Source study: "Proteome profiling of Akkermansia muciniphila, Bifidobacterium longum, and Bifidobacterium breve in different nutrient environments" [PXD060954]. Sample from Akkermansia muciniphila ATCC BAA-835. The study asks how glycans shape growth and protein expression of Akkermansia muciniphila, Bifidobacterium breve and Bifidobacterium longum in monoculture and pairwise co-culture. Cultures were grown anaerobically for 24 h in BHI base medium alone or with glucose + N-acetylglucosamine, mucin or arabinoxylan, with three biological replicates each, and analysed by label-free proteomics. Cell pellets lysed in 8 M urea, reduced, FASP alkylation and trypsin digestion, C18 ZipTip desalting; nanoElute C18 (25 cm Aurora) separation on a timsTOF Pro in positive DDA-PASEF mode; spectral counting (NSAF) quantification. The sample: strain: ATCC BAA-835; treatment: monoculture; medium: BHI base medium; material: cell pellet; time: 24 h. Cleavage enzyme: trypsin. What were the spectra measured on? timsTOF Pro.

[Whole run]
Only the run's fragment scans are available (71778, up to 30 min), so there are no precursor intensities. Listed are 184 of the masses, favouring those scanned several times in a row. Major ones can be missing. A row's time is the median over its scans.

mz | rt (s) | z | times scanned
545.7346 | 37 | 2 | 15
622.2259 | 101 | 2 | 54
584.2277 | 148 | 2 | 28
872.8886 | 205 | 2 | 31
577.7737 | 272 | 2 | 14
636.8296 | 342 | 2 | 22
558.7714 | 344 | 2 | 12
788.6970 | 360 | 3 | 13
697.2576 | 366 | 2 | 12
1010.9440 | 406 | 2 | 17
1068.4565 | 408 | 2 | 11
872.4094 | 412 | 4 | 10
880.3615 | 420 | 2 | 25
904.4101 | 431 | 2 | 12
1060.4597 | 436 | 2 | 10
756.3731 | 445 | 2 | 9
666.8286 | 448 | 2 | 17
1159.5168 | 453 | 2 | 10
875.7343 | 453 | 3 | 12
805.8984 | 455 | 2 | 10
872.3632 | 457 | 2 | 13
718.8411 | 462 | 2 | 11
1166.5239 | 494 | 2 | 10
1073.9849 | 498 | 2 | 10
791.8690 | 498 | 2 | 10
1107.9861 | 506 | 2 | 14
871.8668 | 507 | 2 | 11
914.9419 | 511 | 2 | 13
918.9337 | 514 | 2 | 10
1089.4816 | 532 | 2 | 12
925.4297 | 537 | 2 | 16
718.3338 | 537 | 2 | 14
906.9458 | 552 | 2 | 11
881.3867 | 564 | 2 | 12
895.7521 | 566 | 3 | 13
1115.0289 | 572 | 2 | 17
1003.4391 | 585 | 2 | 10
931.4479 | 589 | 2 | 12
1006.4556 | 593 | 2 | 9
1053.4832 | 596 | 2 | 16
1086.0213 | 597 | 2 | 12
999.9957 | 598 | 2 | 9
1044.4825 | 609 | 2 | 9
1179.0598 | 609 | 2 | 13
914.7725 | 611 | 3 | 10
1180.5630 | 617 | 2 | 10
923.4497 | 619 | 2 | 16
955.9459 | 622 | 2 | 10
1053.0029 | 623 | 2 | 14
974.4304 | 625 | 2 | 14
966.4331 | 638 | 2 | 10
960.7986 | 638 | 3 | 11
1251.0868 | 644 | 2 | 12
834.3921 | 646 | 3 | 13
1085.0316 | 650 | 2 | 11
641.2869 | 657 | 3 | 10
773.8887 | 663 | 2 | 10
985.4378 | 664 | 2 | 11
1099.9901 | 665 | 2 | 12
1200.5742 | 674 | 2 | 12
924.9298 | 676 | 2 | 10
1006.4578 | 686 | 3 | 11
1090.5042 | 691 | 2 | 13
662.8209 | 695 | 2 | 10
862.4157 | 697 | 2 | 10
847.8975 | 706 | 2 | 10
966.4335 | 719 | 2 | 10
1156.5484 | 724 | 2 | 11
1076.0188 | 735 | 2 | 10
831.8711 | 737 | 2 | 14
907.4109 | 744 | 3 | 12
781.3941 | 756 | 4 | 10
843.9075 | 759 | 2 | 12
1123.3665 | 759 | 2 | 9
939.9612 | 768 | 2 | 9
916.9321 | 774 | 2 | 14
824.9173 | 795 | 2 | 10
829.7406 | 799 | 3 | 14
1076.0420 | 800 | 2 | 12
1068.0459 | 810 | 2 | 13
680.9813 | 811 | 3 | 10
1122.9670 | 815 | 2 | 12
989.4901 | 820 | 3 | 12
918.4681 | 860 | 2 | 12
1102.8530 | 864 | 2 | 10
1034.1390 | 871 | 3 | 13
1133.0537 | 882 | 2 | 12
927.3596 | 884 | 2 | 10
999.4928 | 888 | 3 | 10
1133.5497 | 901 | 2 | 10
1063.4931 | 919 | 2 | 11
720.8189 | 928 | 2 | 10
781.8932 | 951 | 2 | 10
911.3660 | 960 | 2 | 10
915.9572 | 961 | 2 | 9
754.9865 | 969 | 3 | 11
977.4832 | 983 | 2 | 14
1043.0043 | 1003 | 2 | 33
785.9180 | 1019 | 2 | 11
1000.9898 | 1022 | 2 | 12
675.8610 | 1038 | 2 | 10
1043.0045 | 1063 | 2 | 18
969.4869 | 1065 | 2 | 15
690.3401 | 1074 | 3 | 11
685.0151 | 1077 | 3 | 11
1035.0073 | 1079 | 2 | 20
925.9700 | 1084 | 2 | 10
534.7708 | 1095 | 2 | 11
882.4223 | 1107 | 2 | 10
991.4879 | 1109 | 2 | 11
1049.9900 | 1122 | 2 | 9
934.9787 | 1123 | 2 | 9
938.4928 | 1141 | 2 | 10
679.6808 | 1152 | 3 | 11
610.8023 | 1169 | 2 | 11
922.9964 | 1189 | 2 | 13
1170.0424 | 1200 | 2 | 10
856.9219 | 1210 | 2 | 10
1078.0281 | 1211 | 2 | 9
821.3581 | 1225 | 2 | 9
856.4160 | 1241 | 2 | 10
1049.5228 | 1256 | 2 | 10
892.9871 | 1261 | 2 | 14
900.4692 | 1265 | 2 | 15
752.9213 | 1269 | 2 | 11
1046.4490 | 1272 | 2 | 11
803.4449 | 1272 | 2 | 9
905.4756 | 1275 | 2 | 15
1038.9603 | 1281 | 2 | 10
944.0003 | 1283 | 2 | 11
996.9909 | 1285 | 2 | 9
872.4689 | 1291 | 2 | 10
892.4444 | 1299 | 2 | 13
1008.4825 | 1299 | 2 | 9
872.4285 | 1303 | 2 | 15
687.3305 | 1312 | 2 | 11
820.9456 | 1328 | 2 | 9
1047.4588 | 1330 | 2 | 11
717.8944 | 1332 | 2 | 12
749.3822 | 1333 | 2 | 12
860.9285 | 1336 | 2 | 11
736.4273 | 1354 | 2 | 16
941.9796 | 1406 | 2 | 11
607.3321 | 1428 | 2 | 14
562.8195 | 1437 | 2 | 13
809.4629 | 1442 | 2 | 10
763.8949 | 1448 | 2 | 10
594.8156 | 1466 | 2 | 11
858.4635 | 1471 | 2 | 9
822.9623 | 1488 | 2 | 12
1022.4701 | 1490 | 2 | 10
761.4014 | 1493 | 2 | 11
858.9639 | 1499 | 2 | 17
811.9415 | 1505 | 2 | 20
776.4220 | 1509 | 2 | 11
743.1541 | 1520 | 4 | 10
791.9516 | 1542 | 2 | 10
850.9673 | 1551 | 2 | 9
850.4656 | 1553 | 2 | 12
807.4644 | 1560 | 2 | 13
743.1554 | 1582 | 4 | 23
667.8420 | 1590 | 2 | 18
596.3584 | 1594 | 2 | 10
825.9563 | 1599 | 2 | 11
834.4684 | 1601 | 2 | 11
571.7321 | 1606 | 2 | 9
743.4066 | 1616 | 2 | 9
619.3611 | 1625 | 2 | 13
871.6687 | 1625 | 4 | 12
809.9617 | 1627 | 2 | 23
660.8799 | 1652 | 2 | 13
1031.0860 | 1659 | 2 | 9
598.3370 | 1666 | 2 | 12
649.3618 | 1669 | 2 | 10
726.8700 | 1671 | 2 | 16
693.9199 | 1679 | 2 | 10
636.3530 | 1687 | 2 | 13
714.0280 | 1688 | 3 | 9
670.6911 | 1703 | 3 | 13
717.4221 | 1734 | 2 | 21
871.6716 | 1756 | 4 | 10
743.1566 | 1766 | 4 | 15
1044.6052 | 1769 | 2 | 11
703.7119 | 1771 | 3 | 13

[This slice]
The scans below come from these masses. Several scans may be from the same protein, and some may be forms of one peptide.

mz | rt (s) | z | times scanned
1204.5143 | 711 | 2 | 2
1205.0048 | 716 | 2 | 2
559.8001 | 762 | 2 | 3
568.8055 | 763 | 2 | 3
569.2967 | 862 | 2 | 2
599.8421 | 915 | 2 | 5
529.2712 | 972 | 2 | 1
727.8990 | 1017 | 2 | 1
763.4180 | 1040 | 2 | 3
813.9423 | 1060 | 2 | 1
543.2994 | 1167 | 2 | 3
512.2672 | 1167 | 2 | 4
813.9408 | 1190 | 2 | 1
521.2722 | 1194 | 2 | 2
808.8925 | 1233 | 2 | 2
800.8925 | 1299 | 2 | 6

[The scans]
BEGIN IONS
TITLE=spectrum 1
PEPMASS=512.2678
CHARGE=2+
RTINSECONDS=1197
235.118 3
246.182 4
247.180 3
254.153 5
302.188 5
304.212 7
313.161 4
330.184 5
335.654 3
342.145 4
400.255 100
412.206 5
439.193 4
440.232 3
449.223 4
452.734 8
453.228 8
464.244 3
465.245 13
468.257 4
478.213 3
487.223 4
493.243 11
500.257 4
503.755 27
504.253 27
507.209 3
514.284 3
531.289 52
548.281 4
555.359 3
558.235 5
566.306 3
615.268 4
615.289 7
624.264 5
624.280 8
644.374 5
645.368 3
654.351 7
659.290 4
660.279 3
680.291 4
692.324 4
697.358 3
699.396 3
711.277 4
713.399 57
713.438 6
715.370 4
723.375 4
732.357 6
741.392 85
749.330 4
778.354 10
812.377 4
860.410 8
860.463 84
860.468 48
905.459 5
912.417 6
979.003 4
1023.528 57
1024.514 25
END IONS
Sequence: YFS[-18.0106]LMPGVK
Match confidence: 0.90
Protein: Multifunctional fusion protein (msrB, B2UQK3)
Assignments: y2 (246.182); y4 (400.255); y5 (531.289); y6 (644.374); y7 (713.399); y8 (860.468); b4 (493.243); b5 (624.280); b7 (778.354); a4 (465.245); precursor-NH3++ (503.755); precursor (1023.528); precursor-NH3++ isotope (504.253)

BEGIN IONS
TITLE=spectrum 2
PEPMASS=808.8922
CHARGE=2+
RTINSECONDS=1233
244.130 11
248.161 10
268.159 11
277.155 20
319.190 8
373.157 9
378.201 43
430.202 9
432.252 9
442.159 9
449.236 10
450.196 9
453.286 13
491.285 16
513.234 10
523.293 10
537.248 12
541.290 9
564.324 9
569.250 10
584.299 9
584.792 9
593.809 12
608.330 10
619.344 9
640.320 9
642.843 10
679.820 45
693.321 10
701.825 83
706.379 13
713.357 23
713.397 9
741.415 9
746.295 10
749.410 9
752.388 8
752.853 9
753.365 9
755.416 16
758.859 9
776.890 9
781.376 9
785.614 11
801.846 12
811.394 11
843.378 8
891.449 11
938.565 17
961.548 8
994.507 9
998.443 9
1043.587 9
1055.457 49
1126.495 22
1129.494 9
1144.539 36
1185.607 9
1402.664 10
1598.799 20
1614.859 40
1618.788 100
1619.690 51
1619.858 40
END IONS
Sequence: TIYLAGGC[+57.0215]FW[+15.9949]GVEK
Match confidence: 0.70
Lower-ranked matches: something else [0.30]
Protein: Multifunctional fusion protein (msrB, B2UQK3), if the peptide is right
Assignments: y8 (998.443); y9 (1055.457); y10 (1126.495); y12++ (701.825); b3 (378.201); b4 (491.285); b6 (619.344)

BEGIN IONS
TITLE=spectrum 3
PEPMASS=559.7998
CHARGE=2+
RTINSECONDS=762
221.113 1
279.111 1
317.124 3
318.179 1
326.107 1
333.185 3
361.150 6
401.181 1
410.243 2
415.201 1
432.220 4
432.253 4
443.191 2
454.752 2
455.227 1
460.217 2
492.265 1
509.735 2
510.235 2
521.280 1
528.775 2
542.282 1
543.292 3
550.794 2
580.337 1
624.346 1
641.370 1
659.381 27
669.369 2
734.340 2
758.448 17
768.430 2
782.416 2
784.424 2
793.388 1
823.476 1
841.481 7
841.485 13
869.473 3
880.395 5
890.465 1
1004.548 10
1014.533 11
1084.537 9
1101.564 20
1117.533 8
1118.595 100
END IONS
Sequence: NYT[-18.0106]VVQVASR
Match confidence: 0.90
Protein: 17 kDa surface antigen (Amuc_1310, B2URP9)
Assignments: y3 (333.185); y4 (432.253); y6 (659.381); y7 (758.448); y8 (841.485); y9 (1004.548); b3 (361.150); b4 (460.217); y5-NH3 (543.292); y6-H2O (641.370); y8-H2O (823.476); b4-NH3 (443.191); a4 (432.220); precursor-H2O++ (550.794); precursor (1118.595)

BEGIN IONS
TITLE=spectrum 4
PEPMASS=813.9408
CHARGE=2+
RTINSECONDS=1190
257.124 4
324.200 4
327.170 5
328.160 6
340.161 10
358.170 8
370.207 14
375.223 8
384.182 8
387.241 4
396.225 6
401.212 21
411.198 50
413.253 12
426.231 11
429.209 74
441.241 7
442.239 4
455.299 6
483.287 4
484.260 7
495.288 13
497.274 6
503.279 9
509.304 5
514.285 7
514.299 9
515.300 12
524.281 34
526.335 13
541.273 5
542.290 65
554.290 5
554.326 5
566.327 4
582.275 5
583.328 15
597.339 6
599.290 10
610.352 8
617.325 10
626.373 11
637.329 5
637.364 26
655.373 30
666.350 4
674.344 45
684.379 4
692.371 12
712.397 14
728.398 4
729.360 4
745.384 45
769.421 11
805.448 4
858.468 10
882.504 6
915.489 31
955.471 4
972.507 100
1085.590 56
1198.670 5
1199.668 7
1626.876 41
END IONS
Sequence: TAAGGAILGGIAGNQIDK
Match confidence: 0.99
Protein: 17 kDa surface antigen (Amuc_1310, B2URP9)
Assignments: y3 (375.223); y4 (503.279); y5 (617.325); y6 (674.344); y7 (745.384); y8 (858.468); y9 (915.489); y10 (972.507); y11 (1085.590); y12 (1198.670); y15++ (692.371); b5 (358.170); b6 (429.209); b7 (542.290); b8 (655.373); b9 (712.397); b10 (769.421); b11 (882.504); y10-NH3 (955.471); b5-H2O (340.161); b6-H2O (411.198); b7-H2O (524.281); b8-H2O (637.364); a6 (401.212); a7 (514.299); precursor (1626.876); int(AAGG) (257.124)

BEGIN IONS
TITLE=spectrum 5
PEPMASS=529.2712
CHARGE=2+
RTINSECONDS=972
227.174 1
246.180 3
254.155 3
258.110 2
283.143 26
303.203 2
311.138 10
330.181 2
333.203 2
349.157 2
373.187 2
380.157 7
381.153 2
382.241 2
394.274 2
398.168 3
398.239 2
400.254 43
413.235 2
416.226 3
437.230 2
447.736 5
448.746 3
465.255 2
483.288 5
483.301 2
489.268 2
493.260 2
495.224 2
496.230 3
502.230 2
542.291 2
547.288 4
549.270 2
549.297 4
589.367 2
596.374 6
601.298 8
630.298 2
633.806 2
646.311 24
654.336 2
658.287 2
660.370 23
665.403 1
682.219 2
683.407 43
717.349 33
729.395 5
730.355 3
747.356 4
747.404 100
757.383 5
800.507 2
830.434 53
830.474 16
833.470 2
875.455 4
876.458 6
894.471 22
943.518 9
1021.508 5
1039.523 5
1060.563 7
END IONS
Against scan 1, this peptide measures about 34.01 Da heavier. Recurring here: that scan's y2 and y4. Shifted by that mass: that scan's b5 to 658.287, y7 to 747.404, y8 to 894.471.
Sequence: YFSLM[+15.9949]PGVK
Match confidence: 0.99
Protein: Multifunctional fusion protein (msrB, B2UQK3)
Assignments: y2 (246.180); y3 (303.203); y4 (400.254); y5 (547.288); y6 (660.370); y7 (747.404); y8 (894.471); y8++ (447.736); b2 (311.138); b3 (398.168); b5 (658.287); y4-H2O (382.241); y5-CH4SO (483.288); y6-CH4SO (596.374); y7-CH4SO (683.407); y7-H2O (729.395); y8-CH4SO (830.474); y8-H2O (876.458); b3-H2O (380.157); a2 (283.143); int(FSLM[+15.9949]) (495.224)

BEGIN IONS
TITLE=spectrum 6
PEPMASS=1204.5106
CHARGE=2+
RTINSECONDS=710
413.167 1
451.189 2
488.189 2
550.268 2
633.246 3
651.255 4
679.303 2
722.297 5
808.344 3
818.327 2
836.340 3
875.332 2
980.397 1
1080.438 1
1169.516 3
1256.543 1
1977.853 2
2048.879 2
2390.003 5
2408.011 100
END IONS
Sequence: ETEAGYANGSTASPTYEEVC[+57.0215]SGK
Match confidence: 0.99
Protein: Multifunctional fusion protein (msrB, B2UQK3)
Assignments: y4 (451.189); y5 (550.268); y6 (679.303); y7 (808.344); y10 (1169.516); y11 (1256.543); y19 (1977.853); y20 (2048.879); b5 (488.189); b6 (651.255); b7 (722.297); b8 (836.340); b10 (980.397); b4-H2O (413.167); b6-H2O (633.246); b8-H2O (818.327); precursor (2408.011)

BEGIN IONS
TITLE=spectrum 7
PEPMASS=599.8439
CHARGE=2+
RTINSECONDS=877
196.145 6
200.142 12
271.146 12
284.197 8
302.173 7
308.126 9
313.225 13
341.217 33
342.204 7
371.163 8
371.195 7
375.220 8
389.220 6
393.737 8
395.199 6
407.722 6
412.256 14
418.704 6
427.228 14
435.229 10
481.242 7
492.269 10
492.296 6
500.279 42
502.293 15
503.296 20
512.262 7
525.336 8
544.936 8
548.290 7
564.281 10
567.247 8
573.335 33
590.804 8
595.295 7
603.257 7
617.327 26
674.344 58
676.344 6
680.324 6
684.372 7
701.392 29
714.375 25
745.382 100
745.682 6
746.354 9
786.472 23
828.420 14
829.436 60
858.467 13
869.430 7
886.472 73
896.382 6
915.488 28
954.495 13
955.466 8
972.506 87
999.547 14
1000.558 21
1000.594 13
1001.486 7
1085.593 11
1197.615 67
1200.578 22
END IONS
Against scan 4, this peptide measures about 428.19 Da lighter. Shared peaks include that scan's y3, y5, y6, y7, y8, y9, y10 and y11. Moved by the same mass: scan 4's b9 to 284.197 (b3 here).
Sequence: ILGGIAGNQIDK
Match confidence: 0.99
Protein: 17 kDa surface antigen (Amuc_1310, B2URP9)
Assignments: y3 (375.220); y5 (617.327); y6 (674.344); y7 (745.382); y8 (858.467); y9 (915.488); y10 (972.506); y11 (1085.593); b3 (284.197); b4 (341.217); b6 (525.336); y10-H2O (954.495); int(AGNQ) (371.163)

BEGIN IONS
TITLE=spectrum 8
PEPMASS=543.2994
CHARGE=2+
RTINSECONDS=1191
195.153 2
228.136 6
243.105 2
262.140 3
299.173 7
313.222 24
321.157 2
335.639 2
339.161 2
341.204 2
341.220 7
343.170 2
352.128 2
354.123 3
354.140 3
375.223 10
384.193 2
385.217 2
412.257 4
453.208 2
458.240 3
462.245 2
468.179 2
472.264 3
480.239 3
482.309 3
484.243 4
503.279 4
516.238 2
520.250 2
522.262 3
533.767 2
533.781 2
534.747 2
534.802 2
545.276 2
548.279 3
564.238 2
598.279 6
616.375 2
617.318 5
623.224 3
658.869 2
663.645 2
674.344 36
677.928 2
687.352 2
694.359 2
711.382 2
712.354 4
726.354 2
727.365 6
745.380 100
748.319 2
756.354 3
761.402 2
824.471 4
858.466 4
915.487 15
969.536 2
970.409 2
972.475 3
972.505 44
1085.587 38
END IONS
Against scan 7, the neutral mass is about 113.09 Da lighter. Recurring here: scan 7's y3, y5, y6, y7, y8, y9 and y10. Shifted by that mass: that scan's b6 to 412.257 (b5 here).
Sequence: LGGIAGNQIDK
Match confidence: 0.99
Protein: 17 kDa surface antigen (Amuc_1310, B2URP9)
Assignments: y2 (262.140); y3 (375.223); y4 (503.279); y5 (617.318); y6 (674.344); y7 (745.380); y8 (858.466); y9 (915.487); y9++ (458.240); y10 (972.505); b3 (228.136); b4 (341.220); b5 (412.257); b8 (711.382); b9 (824.471); y7-H2O (727.365); b8-NH3 (694.359); a4 (313.222); precursor (1085.587); int(GGIA) (299.173)

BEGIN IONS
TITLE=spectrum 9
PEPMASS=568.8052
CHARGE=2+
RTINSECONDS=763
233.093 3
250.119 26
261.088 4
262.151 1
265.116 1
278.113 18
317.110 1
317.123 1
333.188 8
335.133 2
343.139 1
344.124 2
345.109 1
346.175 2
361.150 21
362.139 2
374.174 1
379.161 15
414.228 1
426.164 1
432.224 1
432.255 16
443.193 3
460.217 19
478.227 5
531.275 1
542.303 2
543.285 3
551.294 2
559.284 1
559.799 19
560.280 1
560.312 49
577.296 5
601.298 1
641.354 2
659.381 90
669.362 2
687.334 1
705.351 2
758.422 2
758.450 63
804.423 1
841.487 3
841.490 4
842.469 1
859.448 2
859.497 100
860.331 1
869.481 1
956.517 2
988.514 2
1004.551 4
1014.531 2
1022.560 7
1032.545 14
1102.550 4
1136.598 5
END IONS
Relative to scan 3, the neutral mass is about 18.01 Da heavier. Recurring here: that scan's y3, y4, y6 and y7. Shifted by that mass: that scan's b3 to 379.161, b4 to 478.227, y8 to 859.497, y9 to 1022.560.
Sequence: NYTVVQVASR
Match confidence: 0.99
Protein: 17 kDa surface antigen (Amuc_1310, B2URP9)
Assignments: y2 (262.151); y3 (333.188); y4 (432.255); y5 (560.312); y6 (659.381); y7 (758.450); y8 (859.497); y9 (1022.560); b2 (278.113); b3 (379.161); b4 (478.227); b5 (577.296); b6 (705.351); b7 (804.423); y5-H2O (542.303); y5-NH3 (543.285); y8-H2O (841.490); y8-NH3 (842.469); y9-H2O (1004.551); b2-NH3 (261.088); b3-H2O (361.150); b4-H2O (460.217); b5-H2O (559.284); a2 (250.119); precursor-H2O++ (559.799); precursor (1136.598); int(YT) (265.116)

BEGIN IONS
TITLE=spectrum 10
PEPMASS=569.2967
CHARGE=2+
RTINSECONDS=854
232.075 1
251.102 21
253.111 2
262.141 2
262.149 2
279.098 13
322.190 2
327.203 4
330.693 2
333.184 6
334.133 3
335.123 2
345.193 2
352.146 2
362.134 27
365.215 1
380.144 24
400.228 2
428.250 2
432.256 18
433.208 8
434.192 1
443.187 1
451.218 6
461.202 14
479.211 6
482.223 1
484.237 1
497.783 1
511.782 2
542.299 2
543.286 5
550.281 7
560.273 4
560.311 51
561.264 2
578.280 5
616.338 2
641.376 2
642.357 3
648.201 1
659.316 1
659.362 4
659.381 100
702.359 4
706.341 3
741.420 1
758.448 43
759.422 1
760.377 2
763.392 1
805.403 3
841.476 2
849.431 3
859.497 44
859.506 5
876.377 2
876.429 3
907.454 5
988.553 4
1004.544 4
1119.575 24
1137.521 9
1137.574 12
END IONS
Compared with scan 9, this peptide measures about 0.98 Da heavier. Recurring here: that scan's y2, y3, y4, y5, y6, y7 and y8. Shifted by that mass: scan 9's b2 to 279.098, b3 to 380.144, b4 to 479.211, b5 to 578.280, b6 to 706.341.
Sequence: N[+0.9840]YTVVQVASR
Match confidence: 0.99
Protein: 17 kDa surface antigen (Amuc_1310, B2URP9)
Assignments: y2 (262.149); y3 (333.184); y4 (432.256); y5 (560.311); y6 (659.381); y7 (758.448); y8 (859.497); y9++ (511.782); b2 (279.098); b3 (380.144); b4 (479.211); b5 (578.280); b6 (706.341); b7 (805.403); y5-H2O (542.299); y5-NH3 (543.286); y6-H2O (641.376); y6-NH3 (642.357); y7-NH3 (741.420); y8-H2O (841.476); y9-H2O (1004.544); b3-H2O (362.134); b4-H2O (461.202); b5-H2O (560.273); a2 (251.102); a3 (352.146); a4 (451.218); a5 (550.281); int(VVQ) (327.203); int(TVVQ) (428.250)

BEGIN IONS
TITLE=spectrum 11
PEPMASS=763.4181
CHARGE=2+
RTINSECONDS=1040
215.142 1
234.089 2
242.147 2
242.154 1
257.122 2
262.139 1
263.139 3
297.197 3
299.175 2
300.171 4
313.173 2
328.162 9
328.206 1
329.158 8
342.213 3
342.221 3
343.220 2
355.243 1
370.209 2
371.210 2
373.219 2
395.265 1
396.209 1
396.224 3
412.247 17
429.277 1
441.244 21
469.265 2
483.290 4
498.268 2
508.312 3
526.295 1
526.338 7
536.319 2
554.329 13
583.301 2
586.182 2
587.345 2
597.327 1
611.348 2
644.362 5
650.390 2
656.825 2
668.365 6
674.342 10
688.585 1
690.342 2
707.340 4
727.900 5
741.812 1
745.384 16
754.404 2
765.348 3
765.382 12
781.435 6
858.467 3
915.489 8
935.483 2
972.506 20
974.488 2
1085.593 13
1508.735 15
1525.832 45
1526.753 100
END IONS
Relative to scan 4, the neutral mass is about 101.05 Da lighter. The peaks in common include scan 4's y6, y7, y8, y9, y10 and y11. Moved by the same mass: scan 4's b5 to 257.122 (b4 here), b6 to 328.162 (b5 here), b7 to 441.244 (b6 here), b8 to 554.329 (b7 here), b9 to 611.348 (b8 here).
Sequence: AAGGAILGGIAGNQIDK
Match confidence: 0.99
Protein: 17 kDa surface antigen (Amuc_1310, B2URP9)
Assignments: y2 (262.139); y6 (674.342); y7 (745.384); y8 (858.467); y9 (915.489); y10 (972.506); y11 (1085.593); y16++ (727.900); b4 (257.122); b5 (328.162); b6 (441.244); b7 (554.329); b8 (611.348); b9 (668.365); b7-H2O (536.319); precursor-H2O++ (754.404); precursor (1525.832)

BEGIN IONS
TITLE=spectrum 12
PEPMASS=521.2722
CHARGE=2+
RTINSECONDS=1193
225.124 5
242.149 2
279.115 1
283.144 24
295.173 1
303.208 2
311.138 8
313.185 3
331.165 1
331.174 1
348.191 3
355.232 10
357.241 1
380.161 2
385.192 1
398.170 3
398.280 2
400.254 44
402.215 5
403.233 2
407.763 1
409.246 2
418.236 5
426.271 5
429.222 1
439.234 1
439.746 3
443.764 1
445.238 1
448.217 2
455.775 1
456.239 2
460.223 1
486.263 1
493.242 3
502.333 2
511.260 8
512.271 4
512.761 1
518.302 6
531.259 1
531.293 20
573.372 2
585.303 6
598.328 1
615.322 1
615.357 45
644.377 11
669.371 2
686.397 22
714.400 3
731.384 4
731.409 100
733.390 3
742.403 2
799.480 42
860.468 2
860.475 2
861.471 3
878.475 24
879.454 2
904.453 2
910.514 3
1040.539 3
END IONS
Against scan 5, this peptide measures about 16.00 Da lighter. The peaks in common include that scan's b2, b3 and y4. Moved by the same mass, divided by the ion's charge: that scan's y5 to 531.293, y6 to 644.377, y7 to 731.409, y8 to 878.475, y8++ to 439.746.
Sequence: YFSLMPGVK
Match confidence: 0.99
Protein: Multifunctional fusion protein (msrB, B2UQK3)
Assignments: y4 (400.254); y5 (531.293); y6 (644.377); y7 (731.409); y8 (878.475); y8++ (439.746); b2 (311.138); b3 (398.170); b4 (511.260); y8-H2O (860.468); b3-H2O (380.161); b4-H2O (493.242); a2 (283.144); precursor-H2O++ (512.271); precursor-NH3++ (512.761); int(FSL) (348.191); int(MPGV) (385.192)

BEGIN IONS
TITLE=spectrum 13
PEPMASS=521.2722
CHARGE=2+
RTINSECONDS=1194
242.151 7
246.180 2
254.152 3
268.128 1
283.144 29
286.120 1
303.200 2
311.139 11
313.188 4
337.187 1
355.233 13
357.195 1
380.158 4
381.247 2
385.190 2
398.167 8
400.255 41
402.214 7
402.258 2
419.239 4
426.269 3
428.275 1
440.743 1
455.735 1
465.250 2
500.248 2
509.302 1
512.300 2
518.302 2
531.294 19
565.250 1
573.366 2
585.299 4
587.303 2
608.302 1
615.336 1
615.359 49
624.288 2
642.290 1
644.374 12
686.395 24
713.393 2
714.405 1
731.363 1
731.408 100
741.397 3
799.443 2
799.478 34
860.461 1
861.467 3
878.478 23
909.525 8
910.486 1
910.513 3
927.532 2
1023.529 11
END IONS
The same precursor as scan 12 and at about the same time. Shared peaks include that scan's b2, b3, y4, y5, y6, y7 and y8.
Sequence: YFSLMPGVK
Match confidence: 0.99
Protein: Multifunctional fusion protein (msrB, B2UQK3)
Assignments: y2 (246.180); y3 (303.200); y4 (400.255); y5 (531.294); y6 (644.374); y7 (731.408); y8 (878.478); b2 (311.139); b3 (398.167); b5 (642.290); y7-H2O (713.393); y8-H2O (860.461); y8-NH3 (861.467); b3-H2O (380.158); b5-H2O (624.288); a2 (283.144); int(MPG) (286.120); int(MPGV) (385.190)

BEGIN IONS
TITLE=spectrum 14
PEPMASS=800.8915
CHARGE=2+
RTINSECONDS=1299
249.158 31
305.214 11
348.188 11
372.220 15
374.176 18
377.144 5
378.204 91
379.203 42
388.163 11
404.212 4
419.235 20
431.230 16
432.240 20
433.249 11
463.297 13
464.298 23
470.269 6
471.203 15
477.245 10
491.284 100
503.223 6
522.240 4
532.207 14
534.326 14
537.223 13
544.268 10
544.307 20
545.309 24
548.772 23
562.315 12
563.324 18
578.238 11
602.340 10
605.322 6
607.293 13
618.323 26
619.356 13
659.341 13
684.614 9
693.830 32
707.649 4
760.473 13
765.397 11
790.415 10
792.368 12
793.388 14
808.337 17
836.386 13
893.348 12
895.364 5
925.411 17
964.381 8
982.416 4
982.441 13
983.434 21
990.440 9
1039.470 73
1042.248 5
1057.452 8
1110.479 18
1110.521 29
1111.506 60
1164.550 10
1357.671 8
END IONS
Sequence: TIYLAGGC[+57.0215]FWGVEK
Match confidence: 0.99
Protein: Multifunctional fusion protein (msrB, B2UQK3)
Assignments: y4 (432.240); y5 (618.323); y6 (765.397); y7 (925.411); y8 (982.441); y9 (1039.470); y10 (1110.521); y12++ (693.830); b3 (378.204); b4 (491.284); b5 (562.315); b6 (619.356); b8 (836.386); b5-H2O (544.307); a5 (534.326); precursor-NH3++ (792.368); int(YLA) (348.188)

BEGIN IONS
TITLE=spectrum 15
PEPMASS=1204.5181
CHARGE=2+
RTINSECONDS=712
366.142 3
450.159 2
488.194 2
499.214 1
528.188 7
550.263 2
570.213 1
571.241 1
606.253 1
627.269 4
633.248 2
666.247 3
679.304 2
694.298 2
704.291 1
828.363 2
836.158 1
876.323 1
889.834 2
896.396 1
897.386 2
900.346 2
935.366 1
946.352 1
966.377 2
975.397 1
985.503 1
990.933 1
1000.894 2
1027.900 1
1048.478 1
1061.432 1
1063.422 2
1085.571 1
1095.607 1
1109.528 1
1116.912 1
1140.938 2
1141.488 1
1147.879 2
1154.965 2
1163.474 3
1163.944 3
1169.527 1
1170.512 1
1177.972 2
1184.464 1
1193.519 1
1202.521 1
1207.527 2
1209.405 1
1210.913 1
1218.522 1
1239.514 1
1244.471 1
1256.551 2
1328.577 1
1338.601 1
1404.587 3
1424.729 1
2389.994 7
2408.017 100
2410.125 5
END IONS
Same precursor as scan 6 and at about the same time. The peaks in common include that scan's b5, y5, y6, y10 and y11.
Sequence: ETEAGYANGSTASPTYEEVC[+57.0215]SGK
Match confidence: 0.60
Lower-ranked matches: something else [0.40]
Protein: Multifunctional fusion protein (msrB, B2UQK3), if the peptide is right
Assignments: y5 (550.263); y6 (679.304); y10 (1169.527); y11 (1256.551); b5 (488.194); b13 (1239.514); b6-H2O (633.248); b7-H2O (704.291); b9-NH3 (876.323); b11-H2O (1063.422); precursor (2408.017)

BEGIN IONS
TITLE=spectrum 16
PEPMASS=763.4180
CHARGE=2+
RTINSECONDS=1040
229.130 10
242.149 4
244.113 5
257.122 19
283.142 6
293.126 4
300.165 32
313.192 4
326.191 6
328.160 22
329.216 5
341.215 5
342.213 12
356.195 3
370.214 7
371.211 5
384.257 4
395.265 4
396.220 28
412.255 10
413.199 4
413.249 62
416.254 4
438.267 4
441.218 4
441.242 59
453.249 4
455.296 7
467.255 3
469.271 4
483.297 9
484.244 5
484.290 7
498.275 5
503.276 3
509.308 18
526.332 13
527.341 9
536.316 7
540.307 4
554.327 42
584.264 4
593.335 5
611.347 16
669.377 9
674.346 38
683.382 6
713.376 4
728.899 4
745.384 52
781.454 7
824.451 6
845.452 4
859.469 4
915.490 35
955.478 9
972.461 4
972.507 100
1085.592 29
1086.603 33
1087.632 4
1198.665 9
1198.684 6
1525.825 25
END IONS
The same precursor as scan 11 and at about the same time. The peaks in common include that scan's b6, b7, b8, y6, y7, y9, y10 and y11.
Sequence: AAGGAILGGIAGNQIDK
Match confidence: 0.99
Protein: 17 kDa surface antigen (Amuc_1310, B2URP9)
Assignments: y4 (503.276); y6 (674.346); y7 (745.384); y9 (915.490); y10 (972.507); y11 (1085.592); y12 (1198.684); b4 (257.122); b5 (328.160); b6 (441.242); b7 (554.327); b8 (611.347); b10 (781.454); y10-NH3 (955.478); y15-H2O++ (683.382); b7-H2O (536.316); b8-H2O (593.335); a4 (229.130); a5 (300.165); a6 (413.249); a7 (526.332); precursor (1525.825); int(QI) (242.149); int(ILGG) (341.215); y11 isotope (1086.603)

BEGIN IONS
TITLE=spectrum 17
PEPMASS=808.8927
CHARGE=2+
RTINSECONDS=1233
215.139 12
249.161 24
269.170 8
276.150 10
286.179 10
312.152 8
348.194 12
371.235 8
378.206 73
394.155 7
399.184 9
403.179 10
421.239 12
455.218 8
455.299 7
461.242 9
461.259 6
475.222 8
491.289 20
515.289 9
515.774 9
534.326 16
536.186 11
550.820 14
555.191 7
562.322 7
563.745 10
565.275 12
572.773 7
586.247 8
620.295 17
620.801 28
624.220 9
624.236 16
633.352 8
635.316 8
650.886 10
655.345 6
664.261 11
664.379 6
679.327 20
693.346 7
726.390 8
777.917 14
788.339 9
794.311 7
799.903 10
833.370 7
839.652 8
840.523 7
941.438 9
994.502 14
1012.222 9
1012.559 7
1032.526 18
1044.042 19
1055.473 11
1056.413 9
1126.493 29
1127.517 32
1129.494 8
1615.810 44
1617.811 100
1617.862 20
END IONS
Sequence: unidentified

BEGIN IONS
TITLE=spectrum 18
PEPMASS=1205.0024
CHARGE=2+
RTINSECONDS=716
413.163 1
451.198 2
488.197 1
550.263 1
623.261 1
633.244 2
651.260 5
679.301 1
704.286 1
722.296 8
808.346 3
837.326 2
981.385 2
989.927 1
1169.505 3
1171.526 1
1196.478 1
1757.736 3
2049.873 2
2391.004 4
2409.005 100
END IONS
Against scan 6, the neutral mass is about 0.98 Da heavier. The peaks in common include scan 6's b5, b6, b7, y4, y5, y6, y7 and y10. Moved by the same mass: scan 6's b8 to 837.326, b10 to 981.385, y20 to 2049.873.
Sequence: ETEAGYAN[+0.9840]GSTASPTYEEVC[+57.0215]SGK
Match confidence: 0.98
Protein: Multifunctional fusion protein (msrB, B2UQK3)
Assignments: y4 (451.198); y5 (550.263); y6 (679.301); y7 (808.346); y10 (1169.505); y19++ (989.927); y20 (2049.873); b5 (488.197); b6 (651.260); b7 (722.296); b8 (837.326); b10 (981.385); b4-H2O (413.163); b6-H2O (633.244); b7-H2O (704.286); a6 (623.261); precursor-NH3++ (1196.478); precursor (2409.005)

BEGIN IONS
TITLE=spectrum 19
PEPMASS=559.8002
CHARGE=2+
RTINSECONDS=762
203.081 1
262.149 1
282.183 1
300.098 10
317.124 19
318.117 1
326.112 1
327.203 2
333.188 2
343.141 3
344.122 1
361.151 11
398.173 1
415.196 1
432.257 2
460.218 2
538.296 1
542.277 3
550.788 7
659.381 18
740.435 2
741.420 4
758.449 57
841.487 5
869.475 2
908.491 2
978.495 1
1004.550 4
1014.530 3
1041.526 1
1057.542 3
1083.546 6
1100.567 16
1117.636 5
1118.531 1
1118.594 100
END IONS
Same precursor as scan 3 and at about the same time. Shared peaks include scan 3's b3, b4, y3, y4, y6, y7, y8 and y9.
Sequence: NYT[-18.0106]VVQVASR
Match confidence: 0.90
Protein: 17 kDa surface antigen (Amuc_1310, B2URP9)
Assignments: y2 (262.149); y3 (333.188); y4 (432.257); y6 (659.381); y7 (758.449); y8 (841.487); y9 (1004.550); b3 (361.151); b4 (460.218); y7-H2O (740.435); y7-NH3 (741.420); b3-H2O (343.141); b3-NH3 (344.122); precursor-H2O++ (550.788); precursor (1118.594); int(T[-18.0106]VV) (282.183); int(VVQ) (327.203)

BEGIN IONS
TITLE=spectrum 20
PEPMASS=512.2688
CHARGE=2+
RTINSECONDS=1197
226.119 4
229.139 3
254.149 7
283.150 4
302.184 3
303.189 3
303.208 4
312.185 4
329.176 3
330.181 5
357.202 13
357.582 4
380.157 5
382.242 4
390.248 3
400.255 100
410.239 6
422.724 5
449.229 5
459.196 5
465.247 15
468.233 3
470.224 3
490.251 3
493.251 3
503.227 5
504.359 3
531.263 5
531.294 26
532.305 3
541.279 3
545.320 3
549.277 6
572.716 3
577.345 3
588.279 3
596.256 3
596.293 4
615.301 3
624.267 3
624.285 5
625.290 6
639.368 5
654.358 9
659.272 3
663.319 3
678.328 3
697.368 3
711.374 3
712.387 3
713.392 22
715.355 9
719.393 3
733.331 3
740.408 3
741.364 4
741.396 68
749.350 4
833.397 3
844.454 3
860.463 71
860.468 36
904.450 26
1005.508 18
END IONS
Same precursor as scan 1 and at about the same time. The peaks in common include that scan's b4, b5, y4, y5, y7 and y8.
Sequence: YFS[-18.0106]LMPGVK
Match confidence: 0.85
Lower-ranked matches: something else [0.15]
Protein: Multifunctional fusion protein (msrB, B2UQK3)
Assignments: y3 (303.208); y4 (400.255); y5 (531.294); y7 (713.392); y7++ (357.202); y8 (860.468); b3 (380.157); b4 (493.251); b5 (624.285); y4-H2O (382.242); a4 (465.247); a5 (596.293); int(PGV) (254.149); int(FS[-18.0106]L) (330.181)

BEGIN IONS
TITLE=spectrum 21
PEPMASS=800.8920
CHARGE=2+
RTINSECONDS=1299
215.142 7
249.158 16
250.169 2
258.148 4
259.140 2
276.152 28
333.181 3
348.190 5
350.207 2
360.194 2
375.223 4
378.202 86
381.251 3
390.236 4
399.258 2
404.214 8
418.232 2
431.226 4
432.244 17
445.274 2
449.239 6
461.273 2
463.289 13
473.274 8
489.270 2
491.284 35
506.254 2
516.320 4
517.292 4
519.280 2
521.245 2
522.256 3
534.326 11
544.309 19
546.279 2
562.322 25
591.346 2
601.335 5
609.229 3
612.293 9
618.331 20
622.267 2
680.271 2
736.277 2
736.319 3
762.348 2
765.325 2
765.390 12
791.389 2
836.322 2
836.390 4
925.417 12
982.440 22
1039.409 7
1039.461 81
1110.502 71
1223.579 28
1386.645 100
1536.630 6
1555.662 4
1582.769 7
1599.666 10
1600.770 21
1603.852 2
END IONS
Same precursor as scan 14 and at about the same time. Recurring here: that scan's b8, y4, y5, y6, y7, y8, y9 and y10.
Sequence: TIYLAGGC[+57.0215]FWGVEK
Match confidence: 0.99
Protein: Multifunctional fusion protein (msrB, B2UQK3)
Assignments: y2 (276.152); y3 (375.223); y4 (432.244); y5 (618.331); y6 (765.390); y7 (925.417); y8 (982.440); y9 (1039.461); y10 (1110.502); y11 (1223.579); y11++ (612.293); y12 (1386.645); b2 (215.142); b3 (378.202); b4 (491.284); b5 (562.322); b8 (836.390); y2-H2O (258.148); b3-H2O (360.194); b4-H2O (473.274); b5-H2O (544.309); b6-H2O (601.335); a3 (350.207); a4 (463.289); a5 (534.326); precursor (1600.770); int(YLA) (348.190); int(IYL) (390.236); int(IYLA) (461.273)

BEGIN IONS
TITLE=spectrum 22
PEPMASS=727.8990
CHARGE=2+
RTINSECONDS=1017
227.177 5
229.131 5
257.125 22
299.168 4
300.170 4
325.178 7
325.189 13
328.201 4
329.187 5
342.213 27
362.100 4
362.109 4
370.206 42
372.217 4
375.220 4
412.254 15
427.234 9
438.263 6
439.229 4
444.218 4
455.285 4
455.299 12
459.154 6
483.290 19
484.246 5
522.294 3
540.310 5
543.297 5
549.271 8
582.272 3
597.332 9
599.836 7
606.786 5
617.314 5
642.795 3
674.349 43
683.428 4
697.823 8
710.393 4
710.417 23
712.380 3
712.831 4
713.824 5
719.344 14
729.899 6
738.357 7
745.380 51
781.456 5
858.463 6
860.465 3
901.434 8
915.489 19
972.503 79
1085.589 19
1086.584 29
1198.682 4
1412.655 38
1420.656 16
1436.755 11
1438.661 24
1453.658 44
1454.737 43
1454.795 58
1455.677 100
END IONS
Compared with scan 16, the neutral mass is about 71.04 Da lighter. Shared peaks include that scan's y6, y7, y9, y10, y11 and y12. Moved by the same mass: that scan's b5 to 257.125 (b4 here), b6 to 370.206 (b5 here), b7 to 483.290 (b6 here), b8 to 540.310 (b7 here), b10 to 710.417 (b9 here).
Sequence: AGGAILGGIAGNQIDK
Match confidence: 0.99
Protein: 17 kDa surface antigen (Amuc_1310, B2URP9)
Assignments: y3 (375.220); y5 (617.314); y6 (674.349); y7 (745.380); y8 (858.463); y9 (915.489); y10 (972.503); y11 (1085.589); y11++ (543.297); y12 (1198.682); y12++ (599.836); b4 (257.125); b5 (370.206); b6 (483.290); b7 (540.310); b8 (597.332); b9 (710.417); b10 (781.456); b7-H2O (522.294); a5 (342.213); precursor (1454.795); int(GGAI) (299.168)

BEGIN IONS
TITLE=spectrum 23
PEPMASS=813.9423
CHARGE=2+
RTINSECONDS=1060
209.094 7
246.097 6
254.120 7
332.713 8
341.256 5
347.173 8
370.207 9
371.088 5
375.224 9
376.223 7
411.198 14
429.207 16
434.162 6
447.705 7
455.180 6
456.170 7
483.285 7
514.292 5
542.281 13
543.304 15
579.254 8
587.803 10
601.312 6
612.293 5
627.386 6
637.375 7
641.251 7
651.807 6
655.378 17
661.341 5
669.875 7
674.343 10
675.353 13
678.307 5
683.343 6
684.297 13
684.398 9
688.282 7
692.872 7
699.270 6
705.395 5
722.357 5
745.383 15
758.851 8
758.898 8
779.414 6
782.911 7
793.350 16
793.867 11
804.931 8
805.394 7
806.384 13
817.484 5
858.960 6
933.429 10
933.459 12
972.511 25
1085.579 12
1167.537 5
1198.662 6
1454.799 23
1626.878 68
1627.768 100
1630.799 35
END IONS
Same precursor as scan 4, but 2 min earlier. The peaks in common include scan 4's b6, b8, y3, y6, y7, y10, y11 and y12.
Sequence: TAAGGAILGGIAGNQIDK
Match confidence: 0.90
Protein: 17 kDa surface antigen (Amuc_1310, B2URP9)
Assignments: y3 (375.224); y6 (674.343); y7 (745.383); y10 (972.511); y11 (1085.579); y11++ (543.304); y12 (1198.662); y16 (1454.799); b6 (429.207); b8 (655.378); b6-H2O (411.198); b8-H2O (637.375); a8 (627.386); precursor-H2O++ (804.931); precursor (1626.878)

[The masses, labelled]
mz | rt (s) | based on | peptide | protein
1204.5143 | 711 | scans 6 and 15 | ETEAGYANGSTASPTYEEVC[+57.0215]SGK | msrB
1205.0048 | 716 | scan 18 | ETEAGYAN[+0.9840]GSTASPTYEEVC[+57.0215]SGK | msrB
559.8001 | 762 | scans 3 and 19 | NYT[-18.0106]VVQVASR | 17 kDa surface antigen (B2URP9)
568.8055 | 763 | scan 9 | NYTVVQVASR | 17 kDa surface antigen (B2URP9)
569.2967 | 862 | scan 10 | N[+0.9840]YTVVQVASR | 17 kDa surface antigen (B2URP9)
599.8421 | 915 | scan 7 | ILGGIAGNQIDK | 17 kDa surface antigen (B2URP9)
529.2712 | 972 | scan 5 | YFSLM[+15.9949]PGVK | msrB
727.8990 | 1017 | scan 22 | AGGAILGGIAGNQIDK | 17 kDa surface antigen (B2URP9)
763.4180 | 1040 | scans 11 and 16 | AAGGAILGGIAGNQIDK | 17 kDa surface antigen (B2URP9)
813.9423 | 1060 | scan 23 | TAAGGAILGGIAGNQIDK | 17 kDa surface antigen (B2URP9)
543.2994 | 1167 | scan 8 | LGGIAGNQIDK | 17 kDa surface antigen (B2URP9)
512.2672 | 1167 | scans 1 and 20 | YFS[-18.0106]LMPGVK | msrB
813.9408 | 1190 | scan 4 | TAAGGAILGGIAGNQIDK | 17 kDa surface antigen (B2URP9)
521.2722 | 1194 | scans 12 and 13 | YFSLMPGVK | msrB
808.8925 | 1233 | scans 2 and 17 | TIYLAGGC[+57.0215]FW[+15.9949]GVEK (uncertain) | msrB, if the peptide is right
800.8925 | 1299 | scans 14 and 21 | TIYLAGGC[+57.0215]FWGVEK | msrB

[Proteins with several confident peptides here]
- Scans 1, 5, 6, 12, 13, 14, 18, 20 and 21: 3 peptides of Multifunctional fusion protein (msrB, B2UQK3). These scans cover residues 51-96 of its 375 residues. Scans 2 and 15 may belong here too.
- Scans 3, 4, 7, 8, 9, 10, 11, 16, 19, 22 and 23: 6 peptides of 17 kDa surface antigen (Amuc_1310, B2URP9). These scans cover residues 86-103 and 126-135 of its 159 residues.